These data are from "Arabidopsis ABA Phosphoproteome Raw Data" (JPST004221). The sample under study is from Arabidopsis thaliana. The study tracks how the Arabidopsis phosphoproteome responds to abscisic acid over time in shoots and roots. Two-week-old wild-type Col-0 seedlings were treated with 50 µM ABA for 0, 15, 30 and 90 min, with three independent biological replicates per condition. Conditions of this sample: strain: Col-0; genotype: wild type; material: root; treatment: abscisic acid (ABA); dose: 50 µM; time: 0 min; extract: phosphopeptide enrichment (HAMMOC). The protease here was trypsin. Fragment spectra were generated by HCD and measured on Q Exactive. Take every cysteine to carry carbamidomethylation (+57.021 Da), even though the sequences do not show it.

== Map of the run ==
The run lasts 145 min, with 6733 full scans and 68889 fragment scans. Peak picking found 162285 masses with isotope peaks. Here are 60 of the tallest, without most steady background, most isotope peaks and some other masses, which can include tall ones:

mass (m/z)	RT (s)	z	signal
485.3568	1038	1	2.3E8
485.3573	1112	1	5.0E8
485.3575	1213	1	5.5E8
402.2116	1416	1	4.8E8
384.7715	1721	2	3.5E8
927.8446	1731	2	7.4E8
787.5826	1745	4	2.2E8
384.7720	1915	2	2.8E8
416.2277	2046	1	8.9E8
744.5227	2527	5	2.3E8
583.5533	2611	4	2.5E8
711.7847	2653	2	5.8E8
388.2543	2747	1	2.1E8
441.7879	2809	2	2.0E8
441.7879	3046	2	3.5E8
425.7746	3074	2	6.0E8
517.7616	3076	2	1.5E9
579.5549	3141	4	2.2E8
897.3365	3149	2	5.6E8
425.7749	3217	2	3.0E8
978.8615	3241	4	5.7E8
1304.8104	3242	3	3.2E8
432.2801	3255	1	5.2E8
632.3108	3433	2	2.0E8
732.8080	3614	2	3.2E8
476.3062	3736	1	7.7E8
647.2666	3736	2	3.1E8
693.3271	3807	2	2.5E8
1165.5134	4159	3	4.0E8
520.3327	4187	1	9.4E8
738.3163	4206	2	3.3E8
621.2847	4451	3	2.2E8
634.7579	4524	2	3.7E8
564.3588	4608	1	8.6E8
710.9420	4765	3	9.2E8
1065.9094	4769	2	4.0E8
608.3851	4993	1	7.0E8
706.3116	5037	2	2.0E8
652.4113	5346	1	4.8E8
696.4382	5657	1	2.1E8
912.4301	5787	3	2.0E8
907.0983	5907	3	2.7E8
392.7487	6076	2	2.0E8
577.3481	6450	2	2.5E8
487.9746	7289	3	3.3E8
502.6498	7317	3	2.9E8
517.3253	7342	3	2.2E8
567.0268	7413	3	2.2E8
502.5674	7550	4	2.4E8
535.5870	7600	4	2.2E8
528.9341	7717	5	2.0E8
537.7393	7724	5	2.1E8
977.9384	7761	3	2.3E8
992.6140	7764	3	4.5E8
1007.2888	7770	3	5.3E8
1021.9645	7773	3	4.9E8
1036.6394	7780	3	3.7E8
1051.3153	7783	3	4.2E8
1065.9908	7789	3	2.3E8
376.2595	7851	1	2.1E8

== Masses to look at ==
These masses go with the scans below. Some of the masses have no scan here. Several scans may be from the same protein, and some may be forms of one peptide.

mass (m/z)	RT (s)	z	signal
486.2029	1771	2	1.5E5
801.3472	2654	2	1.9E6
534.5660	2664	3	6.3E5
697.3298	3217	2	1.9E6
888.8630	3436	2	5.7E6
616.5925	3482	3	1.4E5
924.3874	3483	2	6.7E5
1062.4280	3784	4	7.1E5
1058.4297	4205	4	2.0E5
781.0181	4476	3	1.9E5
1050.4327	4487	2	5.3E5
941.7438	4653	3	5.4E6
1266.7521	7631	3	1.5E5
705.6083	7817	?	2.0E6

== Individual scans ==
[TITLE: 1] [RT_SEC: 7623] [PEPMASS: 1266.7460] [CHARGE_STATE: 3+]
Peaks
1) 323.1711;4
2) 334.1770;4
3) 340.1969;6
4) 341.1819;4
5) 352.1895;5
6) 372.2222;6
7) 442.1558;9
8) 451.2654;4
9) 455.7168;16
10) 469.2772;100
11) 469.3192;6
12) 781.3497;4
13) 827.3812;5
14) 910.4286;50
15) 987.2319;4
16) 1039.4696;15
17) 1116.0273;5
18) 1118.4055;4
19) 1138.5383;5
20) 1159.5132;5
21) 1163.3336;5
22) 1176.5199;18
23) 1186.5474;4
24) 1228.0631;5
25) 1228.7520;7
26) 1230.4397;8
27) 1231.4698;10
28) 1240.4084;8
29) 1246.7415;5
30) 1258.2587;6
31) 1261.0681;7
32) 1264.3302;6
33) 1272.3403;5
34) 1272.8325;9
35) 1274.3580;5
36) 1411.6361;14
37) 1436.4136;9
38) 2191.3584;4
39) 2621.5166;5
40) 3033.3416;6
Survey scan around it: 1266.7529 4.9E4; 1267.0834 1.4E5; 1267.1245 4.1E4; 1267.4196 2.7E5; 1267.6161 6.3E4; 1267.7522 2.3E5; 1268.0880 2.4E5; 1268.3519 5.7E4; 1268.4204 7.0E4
Top hit: unidentified

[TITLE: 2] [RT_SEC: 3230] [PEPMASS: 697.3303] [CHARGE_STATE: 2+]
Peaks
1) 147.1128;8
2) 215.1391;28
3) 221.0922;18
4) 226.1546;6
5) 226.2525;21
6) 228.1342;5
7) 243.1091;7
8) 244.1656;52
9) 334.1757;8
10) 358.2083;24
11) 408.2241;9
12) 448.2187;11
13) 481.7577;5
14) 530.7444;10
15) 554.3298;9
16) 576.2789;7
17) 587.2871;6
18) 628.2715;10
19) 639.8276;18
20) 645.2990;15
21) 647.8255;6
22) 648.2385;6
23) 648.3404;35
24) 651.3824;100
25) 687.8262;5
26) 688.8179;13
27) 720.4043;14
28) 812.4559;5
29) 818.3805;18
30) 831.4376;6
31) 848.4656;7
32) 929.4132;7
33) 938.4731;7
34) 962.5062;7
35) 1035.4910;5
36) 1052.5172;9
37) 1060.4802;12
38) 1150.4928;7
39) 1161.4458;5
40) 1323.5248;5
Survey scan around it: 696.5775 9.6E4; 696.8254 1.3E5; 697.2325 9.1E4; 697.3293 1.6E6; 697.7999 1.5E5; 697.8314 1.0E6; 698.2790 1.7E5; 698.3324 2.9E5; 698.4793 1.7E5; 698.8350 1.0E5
Top hit: YGLNQS[Phospho]PPVNPK, high
Fragment assignments: 651.3824 is y6, 244.1656 is y2, 648.3404 is prec-H3PO4++, 358.2083 is y3, 221.0922 is b2, 818.3805 is y7, 645.2990 is b6-H3PO4, 720.4043 is y7-H3PO4, 688.8179 is prec-NH3++, 1060.4802 is y9, 448.2187 is b4, 530.7444 is y9++, 408.2241 is PPVN internal, 1052.5172 is b10-H3PO4, 554.3298 is y5, 334.1757 is b3, 147.1128 is y1, 1150.4928 is b10, 962.5062 is y9-H3PO4, 929.4132 is y8-NH3, 848.4656 is y8-H3PO4, 576.2789 is b5, 243.1091 is NQ internal, 938.4731 is b9-H3PO4, 226.1546 is y2-H2O, 587.2871 is y10++, 481.7577 is y9-H3PO4++, 228.1342 is LN internal

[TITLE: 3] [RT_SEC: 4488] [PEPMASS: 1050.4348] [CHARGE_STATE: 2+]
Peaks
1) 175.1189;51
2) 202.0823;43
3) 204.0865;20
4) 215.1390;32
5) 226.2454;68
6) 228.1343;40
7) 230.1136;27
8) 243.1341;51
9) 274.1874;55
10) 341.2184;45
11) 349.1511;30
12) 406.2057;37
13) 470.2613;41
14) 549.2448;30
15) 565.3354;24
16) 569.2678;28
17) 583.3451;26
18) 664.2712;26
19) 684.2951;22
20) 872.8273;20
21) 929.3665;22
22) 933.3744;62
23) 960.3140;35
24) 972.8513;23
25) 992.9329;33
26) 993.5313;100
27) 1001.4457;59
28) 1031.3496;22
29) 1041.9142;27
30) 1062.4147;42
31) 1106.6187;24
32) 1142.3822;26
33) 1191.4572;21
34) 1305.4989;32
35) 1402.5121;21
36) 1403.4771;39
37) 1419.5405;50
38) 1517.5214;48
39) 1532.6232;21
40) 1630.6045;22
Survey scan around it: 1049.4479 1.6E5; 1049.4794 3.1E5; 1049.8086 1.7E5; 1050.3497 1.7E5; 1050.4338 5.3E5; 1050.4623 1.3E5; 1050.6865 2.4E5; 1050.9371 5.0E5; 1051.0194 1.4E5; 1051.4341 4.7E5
Top hit: ELLNLNNEEAS[Phospho]EDCDVR, high
Fragment assignments: 933.3744 is y8-H3PO4, 1001.4457 is prec-H3PO4++, 274.1874 is y2, 175.1189 is y1, 243.1341 is b2, 1517.5214 is y12, 341.2184 is LLN internal, 1062.4147 is y9-H3PO4, 470.2613 is b4, 228.1343 is LN internal, 1403.4771 is y11, 960.3140 is y7, 1305.4989 is y11-H3PO4, 215.1390 is a2, 549.2448 is y4, 1041.9142 is prec-NH3++, 1142.3822 is y9-H2O, 583.3451 is b5, 664.2712 is y5, 565.3354 is b5-H2O, 1031.3496 is y8, 929.3665 is y15++, 1630.6045 is y13, 1532.6232 is y13-H3PO4, 1191.4572 is y10-H3PO4, 872.8273 is y14++

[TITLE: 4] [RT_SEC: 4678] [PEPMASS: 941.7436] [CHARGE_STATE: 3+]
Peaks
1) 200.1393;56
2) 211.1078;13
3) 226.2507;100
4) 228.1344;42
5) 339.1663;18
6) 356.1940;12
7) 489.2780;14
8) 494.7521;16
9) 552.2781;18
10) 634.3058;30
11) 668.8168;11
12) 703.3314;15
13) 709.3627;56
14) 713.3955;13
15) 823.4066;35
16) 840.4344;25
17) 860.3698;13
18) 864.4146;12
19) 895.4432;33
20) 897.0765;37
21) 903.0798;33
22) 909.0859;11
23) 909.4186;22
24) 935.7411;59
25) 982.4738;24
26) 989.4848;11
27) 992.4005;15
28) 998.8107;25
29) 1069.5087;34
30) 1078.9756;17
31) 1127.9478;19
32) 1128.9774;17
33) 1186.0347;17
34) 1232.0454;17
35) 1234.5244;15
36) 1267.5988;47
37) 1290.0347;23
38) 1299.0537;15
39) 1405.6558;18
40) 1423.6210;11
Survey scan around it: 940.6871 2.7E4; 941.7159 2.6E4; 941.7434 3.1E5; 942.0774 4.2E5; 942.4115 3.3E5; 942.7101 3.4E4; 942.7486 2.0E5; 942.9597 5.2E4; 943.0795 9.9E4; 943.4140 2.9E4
Top hit: QVQNVDRPS[Phospho]PTSS[Phospho]PTSSWGYNSLR, low / QVQNVDRPSPTS[Phospho]S[Phospho]PTSSWGYNSLR, very low / QVQNVDRPSPT[Phospho]SS[Phospho]PTSSWGYNSLR, very low
The doubt is over which residue is modified.
Fragment assignments for the leading candidate: 935.7411 is prec-H2O+++, 200.1393 is a2, 709.3627 is y6, 1267.5988 is y11, 228.1344 is b2, 823.4066 is b7-NH3, 1069.5087 is y9, 895.4432 is y7, 634.3058 is y11++, 840.4344 is b7, 982.4738 is y8, 1290.0347 is y22-NH3++, 909.4186 is prec-H3PO4+++ M+1, 1127.9478 is y19++, 552.2781 is b5-NH3, 339.1663 is b3-NH3, 1078.9756 is y19-H3PO4++, 1234.5244 is y21++, 992.4005 is y17++, 489.2780 is y4, 211.1078 is b2-NH3, 860.3698 is y15++, 356.1940 is b3, 668.8168 is y12-H3PO4++, 909.0859 is prec-H3PO4+++

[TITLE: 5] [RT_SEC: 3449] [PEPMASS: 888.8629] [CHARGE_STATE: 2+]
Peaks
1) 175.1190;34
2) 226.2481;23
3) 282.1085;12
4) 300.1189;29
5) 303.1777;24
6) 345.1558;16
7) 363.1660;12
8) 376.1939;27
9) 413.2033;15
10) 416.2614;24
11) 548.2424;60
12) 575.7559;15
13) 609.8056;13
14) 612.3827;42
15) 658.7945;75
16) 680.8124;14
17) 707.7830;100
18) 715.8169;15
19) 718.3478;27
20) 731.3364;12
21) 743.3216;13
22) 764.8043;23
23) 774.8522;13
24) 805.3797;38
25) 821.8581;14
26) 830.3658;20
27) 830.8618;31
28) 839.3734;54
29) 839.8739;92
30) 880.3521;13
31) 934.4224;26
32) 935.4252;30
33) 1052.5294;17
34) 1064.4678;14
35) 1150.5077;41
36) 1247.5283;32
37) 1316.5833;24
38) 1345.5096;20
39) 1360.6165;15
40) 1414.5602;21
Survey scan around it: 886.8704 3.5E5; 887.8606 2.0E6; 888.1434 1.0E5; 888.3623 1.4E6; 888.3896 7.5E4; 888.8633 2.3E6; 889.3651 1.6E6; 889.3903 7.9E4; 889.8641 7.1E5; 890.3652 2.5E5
Top hit: FTNPS[Phospho]PCNS[Phospho]PVLQR, high
Fragment assignments: 707.7830 is y11++, 839.8739 is prec-H3PO4++, 658.7945 is y11-H3PO4++, 612.3827 is y5, 1150.5077 is y9, 175.1190 is y1, 303.1777 is y2, 416.2614 is y3, 1316.5833 is y11-H3PO4, 764.8043 is y12++, 1414.5602 is y11, 1052.5294 is y9-H3PO4, 345.1558 is b3-H2O, 715.8169 is y12-H3PO4++, 575.7559 is y9++, 880.3521 is prec-NH3++, 363.1660 is b3

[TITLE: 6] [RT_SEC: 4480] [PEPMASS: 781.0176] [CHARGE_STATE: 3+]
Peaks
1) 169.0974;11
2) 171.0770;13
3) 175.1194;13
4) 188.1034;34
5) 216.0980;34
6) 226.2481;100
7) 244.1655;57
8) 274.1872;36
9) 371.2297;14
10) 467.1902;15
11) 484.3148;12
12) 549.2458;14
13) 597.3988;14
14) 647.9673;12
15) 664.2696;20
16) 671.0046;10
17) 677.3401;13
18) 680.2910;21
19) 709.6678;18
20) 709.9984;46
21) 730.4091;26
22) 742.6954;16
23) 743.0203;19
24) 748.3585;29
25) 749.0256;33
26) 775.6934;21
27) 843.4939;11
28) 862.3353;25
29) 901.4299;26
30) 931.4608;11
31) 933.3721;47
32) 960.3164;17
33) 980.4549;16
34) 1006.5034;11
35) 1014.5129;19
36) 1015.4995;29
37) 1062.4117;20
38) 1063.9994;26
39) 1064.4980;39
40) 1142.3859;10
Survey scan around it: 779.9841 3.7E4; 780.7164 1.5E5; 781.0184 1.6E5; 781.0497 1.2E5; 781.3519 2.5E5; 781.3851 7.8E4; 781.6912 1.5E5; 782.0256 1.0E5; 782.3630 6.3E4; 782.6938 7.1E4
Relative to scan 3, this peptide measures about 241.18 Da heavier. The peaks in common include scan 3's y1, y2, y4, y5 and y7. Moved by the same mass: that scan's b2 to 484.3148 (b4 here).
Top hit: LKELLNLNNEEAS[Phospho]EDCDVR, high
Fragment assignments: 933.3721 is y8-H3PO4, 274.1872 is y2, 748.3585 is prec-H3PO4+++, 862.3353 is y7-H3PO4, 1062.4117 is y9-H3PO4, 664.2696 is y5, 960.3164 is y7, 467.1902 is y8-H3PO4++, 371.2297 is b3, 549.2458 is y4, 597.3988 is b5, 175.1194 is y1, 484.3148 is b4, 1142.3859 is y9-H2O

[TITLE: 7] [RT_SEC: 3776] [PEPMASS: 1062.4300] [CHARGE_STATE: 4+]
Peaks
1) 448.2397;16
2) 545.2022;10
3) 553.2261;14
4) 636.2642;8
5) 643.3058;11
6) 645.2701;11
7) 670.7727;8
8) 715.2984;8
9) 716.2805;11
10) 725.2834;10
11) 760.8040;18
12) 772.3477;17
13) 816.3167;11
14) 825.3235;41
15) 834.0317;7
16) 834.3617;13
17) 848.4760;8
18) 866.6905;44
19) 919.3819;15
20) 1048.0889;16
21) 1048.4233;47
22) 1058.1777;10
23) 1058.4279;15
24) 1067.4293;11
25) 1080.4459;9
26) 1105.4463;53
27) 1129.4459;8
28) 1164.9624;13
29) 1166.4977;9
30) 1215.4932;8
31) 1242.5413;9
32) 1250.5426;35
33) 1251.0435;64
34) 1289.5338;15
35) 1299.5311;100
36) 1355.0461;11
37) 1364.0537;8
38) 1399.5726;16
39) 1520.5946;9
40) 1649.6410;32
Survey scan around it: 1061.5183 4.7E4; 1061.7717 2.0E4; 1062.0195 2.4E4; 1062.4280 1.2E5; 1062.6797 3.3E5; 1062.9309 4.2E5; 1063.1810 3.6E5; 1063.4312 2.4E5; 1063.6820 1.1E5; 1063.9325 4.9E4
Top hit: RVEEEEM[Oxidation]EGPSCAEPATAVES[Phospho]DDHQCEDDSTLVTEAK, very low / RVEEEEM[Oxidation]EGPSCAEPATAVESDDHQCEDDS[Phospho]TLVTEAK, very low / RVEEEEM[Oxidation]EGPSCAEPATAVESDDHQCEDDST[Phospho]LVTEAK, very low
The doubt is over which residue is modified.
Fragment assignments for the leading candidate: 1299.5311 is y23++, 1251.0435 is y23-H3PO4++ M+1, 1105.4463 is b9, 1048.4233 is b8, 866.6905 is y23+++, 825.3235 is b14++, 1250.5426 is y23-H3PO4++, 1649.6410 is b14, 760.8040 is b13++, 772.3477 is b6, 1399.5726 is y25++, 1048.0889 is y28+++, 448.2397 is y4, 919.3819 is b7, 1058.4279 is prec-NH3++++ M+1, 1289.5338 is b11, 553.2261 is b9++, 1164.9624 is y20++, 643.3058 is b5, 816.3167 is b14-H2O++, 645.2701 is b11++, 1355.0461 is y24-H2O++, 716.2805 is b12-H2O++, 1058.1777 is prec-NH3++++, 545.2022 is PSCAE internal, 725.2834 is b12++, 1166.4977 is y21-H3PO4++, 1080.4459 is y19-H3PO4++, 1520.5946 is b13, 1364.0537 is y24++, 1215.4932 is y21++, 848.4760 is y8, 636.2642 is b11-H2O++, 1129.4459 is y19++

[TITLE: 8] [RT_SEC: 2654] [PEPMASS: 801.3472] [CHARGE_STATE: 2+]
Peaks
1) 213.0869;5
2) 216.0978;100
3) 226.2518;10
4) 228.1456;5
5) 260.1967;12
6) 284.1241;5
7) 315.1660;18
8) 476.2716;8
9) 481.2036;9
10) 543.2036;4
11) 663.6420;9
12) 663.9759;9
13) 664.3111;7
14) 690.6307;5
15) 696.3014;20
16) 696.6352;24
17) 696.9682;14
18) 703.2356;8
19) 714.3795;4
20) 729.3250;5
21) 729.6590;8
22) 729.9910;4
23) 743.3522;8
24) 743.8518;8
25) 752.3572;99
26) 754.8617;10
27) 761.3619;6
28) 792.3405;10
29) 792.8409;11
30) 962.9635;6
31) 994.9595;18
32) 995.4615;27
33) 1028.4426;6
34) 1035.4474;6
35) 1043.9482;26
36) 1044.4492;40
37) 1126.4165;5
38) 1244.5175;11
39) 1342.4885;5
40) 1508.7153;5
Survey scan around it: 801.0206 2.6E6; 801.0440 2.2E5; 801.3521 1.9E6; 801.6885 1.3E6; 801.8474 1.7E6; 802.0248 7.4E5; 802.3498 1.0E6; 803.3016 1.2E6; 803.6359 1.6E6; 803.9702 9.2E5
Top hit: RAS[Phospho]ATWEEDSEIK, low / RASAT[Phospho]WEEDSEIK, very low
The doubt is over which residue is modified.
Fragment assignments for the leading candidate: 752.3572 is prec-H3PO4++, 260.1967 is y2, 792.8409 is prec-NH3++, 1244.5175 is b11-H3PO4, 792.3405 is prec-H2O++, 476.2716 is y4, 1028.4426 is b9-H3PO4, 1035.4474 is y8, 1342.4885 is b11, 228.1456 is b2, 1126.4165 is b9

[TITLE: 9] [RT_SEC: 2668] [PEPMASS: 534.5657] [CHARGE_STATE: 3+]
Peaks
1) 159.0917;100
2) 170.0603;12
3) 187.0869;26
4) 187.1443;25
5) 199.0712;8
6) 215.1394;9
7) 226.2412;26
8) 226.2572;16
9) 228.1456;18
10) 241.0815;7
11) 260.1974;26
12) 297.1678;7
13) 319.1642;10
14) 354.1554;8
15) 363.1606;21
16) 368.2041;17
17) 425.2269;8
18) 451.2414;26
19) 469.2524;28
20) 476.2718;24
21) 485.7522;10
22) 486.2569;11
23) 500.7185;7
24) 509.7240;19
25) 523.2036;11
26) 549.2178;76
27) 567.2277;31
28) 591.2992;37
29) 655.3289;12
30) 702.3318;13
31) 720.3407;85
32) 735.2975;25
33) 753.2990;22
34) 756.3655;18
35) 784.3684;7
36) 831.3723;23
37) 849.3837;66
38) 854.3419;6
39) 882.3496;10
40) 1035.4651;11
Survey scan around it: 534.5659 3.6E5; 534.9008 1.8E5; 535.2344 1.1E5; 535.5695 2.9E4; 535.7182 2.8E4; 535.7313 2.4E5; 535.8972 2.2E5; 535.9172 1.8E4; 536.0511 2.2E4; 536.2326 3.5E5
Top hit: RAS[Phospho]ATWEEDSEIK, high
Fragment assignments: 159.0917 is Imm-W, 720.3407 is y6, 549.2178 is b5-H2O, 849.3837 is y7, 591.2992 is y5, 567.2277 is b5, 469.2524 is b5-H3PO4, 260.1974 is y2, 735.2975 is b6-H2O, 476.2718 is y4, 831.3723 is y7-H2O, 509.7240 is y8-NH3++, 228.1456 is b2, 368.2041 is b4-H3PO4, 702.3318 is y6-H2O, 655.3289 is b6-H3PO4, 1035.4651 is y8, 882.3496 is b7, 784.3684 is b7-H3PO4, 297.1678 is b3-H3PO4

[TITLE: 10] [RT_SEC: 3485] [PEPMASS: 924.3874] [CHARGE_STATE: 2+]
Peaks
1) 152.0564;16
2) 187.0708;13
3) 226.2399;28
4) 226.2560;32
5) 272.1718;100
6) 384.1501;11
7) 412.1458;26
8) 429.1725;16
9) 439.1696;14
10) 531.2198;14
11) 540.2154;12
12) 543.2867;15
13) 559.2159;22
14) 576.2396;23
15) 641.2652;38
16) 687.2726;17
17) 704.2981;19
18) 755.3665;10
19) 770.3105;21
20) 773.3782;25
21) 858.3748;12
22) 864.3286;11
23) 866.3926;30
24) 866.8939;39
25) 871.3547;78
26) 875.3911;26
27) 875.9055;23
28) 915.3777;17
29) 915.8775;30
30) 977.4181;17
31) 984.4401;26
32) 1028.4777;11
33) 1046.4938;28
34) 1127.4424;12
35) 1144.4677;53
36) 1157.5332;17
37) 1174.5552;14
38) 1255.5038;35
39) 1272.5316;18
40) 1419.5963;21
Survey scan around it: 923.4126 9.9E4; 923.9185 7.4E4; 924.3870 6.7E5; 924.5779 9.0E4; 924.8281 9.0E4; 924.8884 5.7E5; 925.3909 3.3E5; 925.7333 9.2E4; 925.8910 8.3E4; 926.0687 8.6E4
Top hit: AGEGNFQCITETTS[Phospho]PR, high
Fragment assignments: 272.1718 is y2, 871.3547 is y7, 1144.4677 is y9, 641.2652 is y5, 1255.5038 is y10-NH3, 915.8775 is prec-NH3++, 1046.4938 is y9-H3PO4, 984.4401 is y8, 875.3911 is prec-H3PO4++, 412.1458 is b5-NH3, 773.3782 is y7-H3PO4, 576.2396 is b6, 559.2159 is b6-NH3, 770.3105 is y6, 1419.5963 is y11, 704.2981 is b7, 1272.5316 is y10, 977.4181 is b9, 915.3777 is prec-H2O++, 687.2726 is b7-NH3, 429.1725 is b5, 543.2867 is y5-H3PO4, 439.1696 is y3, 1174.5552 is y10-H3PO4, 187.0708 is GE internal, 540.2154 is y4, 1127.4424 is y9-NH3, 864.3286 is b8

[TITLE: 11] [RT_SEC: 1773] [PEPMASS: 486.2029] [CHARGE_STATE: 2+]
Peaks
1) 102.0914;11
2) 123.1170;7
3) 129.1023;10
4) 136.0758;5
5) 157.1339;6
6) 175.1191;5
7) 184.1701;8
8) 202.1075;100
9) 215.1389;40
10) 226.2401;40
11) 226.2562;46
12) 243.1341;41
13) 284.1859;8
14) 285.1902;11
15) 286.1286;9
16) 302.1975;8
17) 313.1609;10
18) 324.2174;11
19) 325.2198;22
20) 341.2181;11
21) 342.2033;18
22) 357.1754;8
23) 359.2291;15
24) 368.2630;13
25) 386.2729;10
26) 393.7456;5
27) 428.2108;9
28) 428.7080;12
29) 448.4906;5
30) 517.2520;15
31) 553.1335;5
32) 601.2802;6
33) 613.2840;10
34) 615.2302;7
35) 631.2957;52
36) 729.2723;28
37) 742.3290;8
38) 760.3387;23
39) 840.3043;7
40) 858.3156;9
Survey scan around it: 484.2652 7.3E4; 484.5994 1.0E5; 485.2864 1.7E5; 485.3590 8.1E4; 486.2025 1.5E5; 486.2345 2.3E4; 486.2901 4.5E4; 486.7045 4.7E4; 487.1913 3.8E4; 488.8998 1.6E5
Top hit: IENWSS[Phospho]R, low / IENWS[Phospho]SR, very low
The doubt is over which residue is modified.
Fragment assignments for the leading candidate: 631.2957 is y5-H3PO4, 243.1341 is b2, 215.1389 is a2, 729.2723 is y5, 760.3387 is y6-H3PO4, 517.2520 is y4-H3PO4, 858.3156 is y6, 357.1754 is b3, 840.3043 is y6-H2O, 615.2302 is y4, 175.1191 is y1

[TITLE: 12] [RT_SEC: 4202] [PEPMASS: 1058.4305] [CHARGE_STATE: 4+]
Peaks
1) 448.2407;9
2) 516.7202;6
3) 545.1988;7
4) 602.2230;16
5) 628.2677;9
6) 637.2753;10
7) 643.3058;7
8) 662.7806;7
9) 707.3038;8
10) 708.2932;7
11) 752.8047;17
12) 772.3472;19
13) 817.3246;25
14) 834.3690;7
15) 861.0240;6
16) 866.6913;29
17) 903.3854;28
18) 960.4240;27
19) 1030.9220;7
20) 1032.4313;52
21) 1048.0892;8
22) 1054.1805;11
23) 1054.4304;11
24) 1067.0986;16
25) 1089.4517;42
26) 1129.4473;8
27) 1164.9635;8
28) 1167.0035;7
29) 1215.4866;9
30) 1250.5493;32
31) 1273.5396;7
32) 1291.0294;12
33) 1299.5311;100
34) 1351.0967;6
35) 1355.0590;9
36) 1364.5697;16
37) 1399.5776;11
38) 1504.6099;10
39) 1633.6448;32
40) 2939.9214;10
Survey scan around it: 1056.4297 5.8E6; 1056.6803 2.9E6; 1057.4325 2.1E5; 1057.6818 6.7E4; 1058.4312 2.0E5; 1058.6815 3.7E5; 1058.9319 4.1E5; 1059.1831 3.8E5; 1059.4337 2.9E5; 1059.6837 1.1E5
Top hit: RVEEEEMEGPSCAEPATAVESDDHQCEDDS[Phospho]TLVTEAK, low / RVEEEEMEGPSCAEPATAVESDDHQCEDDST[Phospho]LVTEAK, very low / RVEEEEMEGPSCAEPATAVES[Phospho]DDHQCEDDSTLVTEAK, very low
The doubt is over which residue is modified.
Fragment assignments for the leading candidate: 1299.5311 is y23++, 1032.4313 is b8, 1089.4517 is b9, 1250.5493 is y23-H3PO4++, 1633.6448 is b14, 866.6913 is y23+++, 903.3854 is b7, 817.3246 is b14++, 772.3472 is b6, 752.8047 is b13++, 1067.0986 is y29+++, 1291.0294 is y23-NH3++, 1399.5776 is y25++, 1054.1805 is prec-NH3++++, 1054.4304 is prec-NH3++++ M+1, 1504.6099 is b13, 637.2753 is b11++, 1355.0590 is y24-H2O++, 1215.4866 is y21++, 448.2407 is y4, 628.2677 is b11-H2O++, 1129.4473 is y19++, 1164.9635 is y20++, 1048.0892 is y28+++, 643.3058 is b5, 1273.5396 is b11, 545.1988 is PSCAE internal, 1030.9220 is y18-H3PO4++, 516.7202 is b8++

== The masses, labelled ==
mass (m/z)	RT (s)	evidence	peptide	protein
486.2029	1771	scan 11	IENWSS[Phospho]R (site uncertain)	TOM2AH2
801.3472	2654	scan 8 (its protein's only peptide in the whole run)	RAS[Phospho]ATWEEDSEIK (site uncertain)	GC1 (rests on one peptide)
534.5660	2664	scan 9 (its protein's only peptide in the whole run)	RAS[Phospho]ATWEEDSEIK	GC1 (rests on one peptide)
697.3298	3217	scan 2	YGLNQS[Phospho]PPVNPK	TOM2AH2
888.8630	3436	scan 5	FTNPS[Phospho]PCNS[Phospho]PVLQR	ULP2B
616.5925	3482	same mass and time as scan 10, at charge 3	AGEGNFQCITETTS[Phospho]PR	ULP2B
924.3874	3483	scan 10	AGEGNFQCITETTS[Phospho]PR	ULP2B
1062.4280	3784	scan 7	RVEEEEM[Oxidation]EGPSCAEPATAVES[Phospho]DDHQCEDDSTLVTEAK (site uncertain)	ULP2B
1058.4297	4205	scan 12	RVEEEEMEGPSCAEPATAVESDDHQCEDDS[Phospho]TLVTEAK (site uncertain)	ULP2B
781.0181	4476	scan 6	LKELLNLNNEEAS[Phospho]EDCDVR	NDX
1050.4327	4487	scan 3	ELLNLNNEEAS[Phospho]EDCDVR	NDX
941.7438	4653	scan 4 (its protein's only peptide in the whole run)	QVQNVDRPS[Phospho]PTSS[Phospho]PTSSWGYNSLR (site uncertain)	FRO2 (rests on one peptide)
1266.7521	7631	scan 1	unlabelled	-
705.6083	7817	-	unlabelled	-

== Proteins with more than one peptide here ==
- Scans 2 and 11: 2 peptides of Tetraspanin-18 (TOM2AH2, Q93XY5). These scans cover residues 247-253 and 258-269 of its 270 residues.
- Scans 3 and 6: 2 peptides of Nodulin homeobox (NDX, F4JI44). These scans cover residues 596-614 of its 913 residues.
- Scans 5, 7, 10 and 12: 3 peptides of Probable ubiquitin-like-specific protease 2B (ULP2B, Q8L7S0). These scans cover residues 28-41, 52-88 and 763-778 of its 931 residues.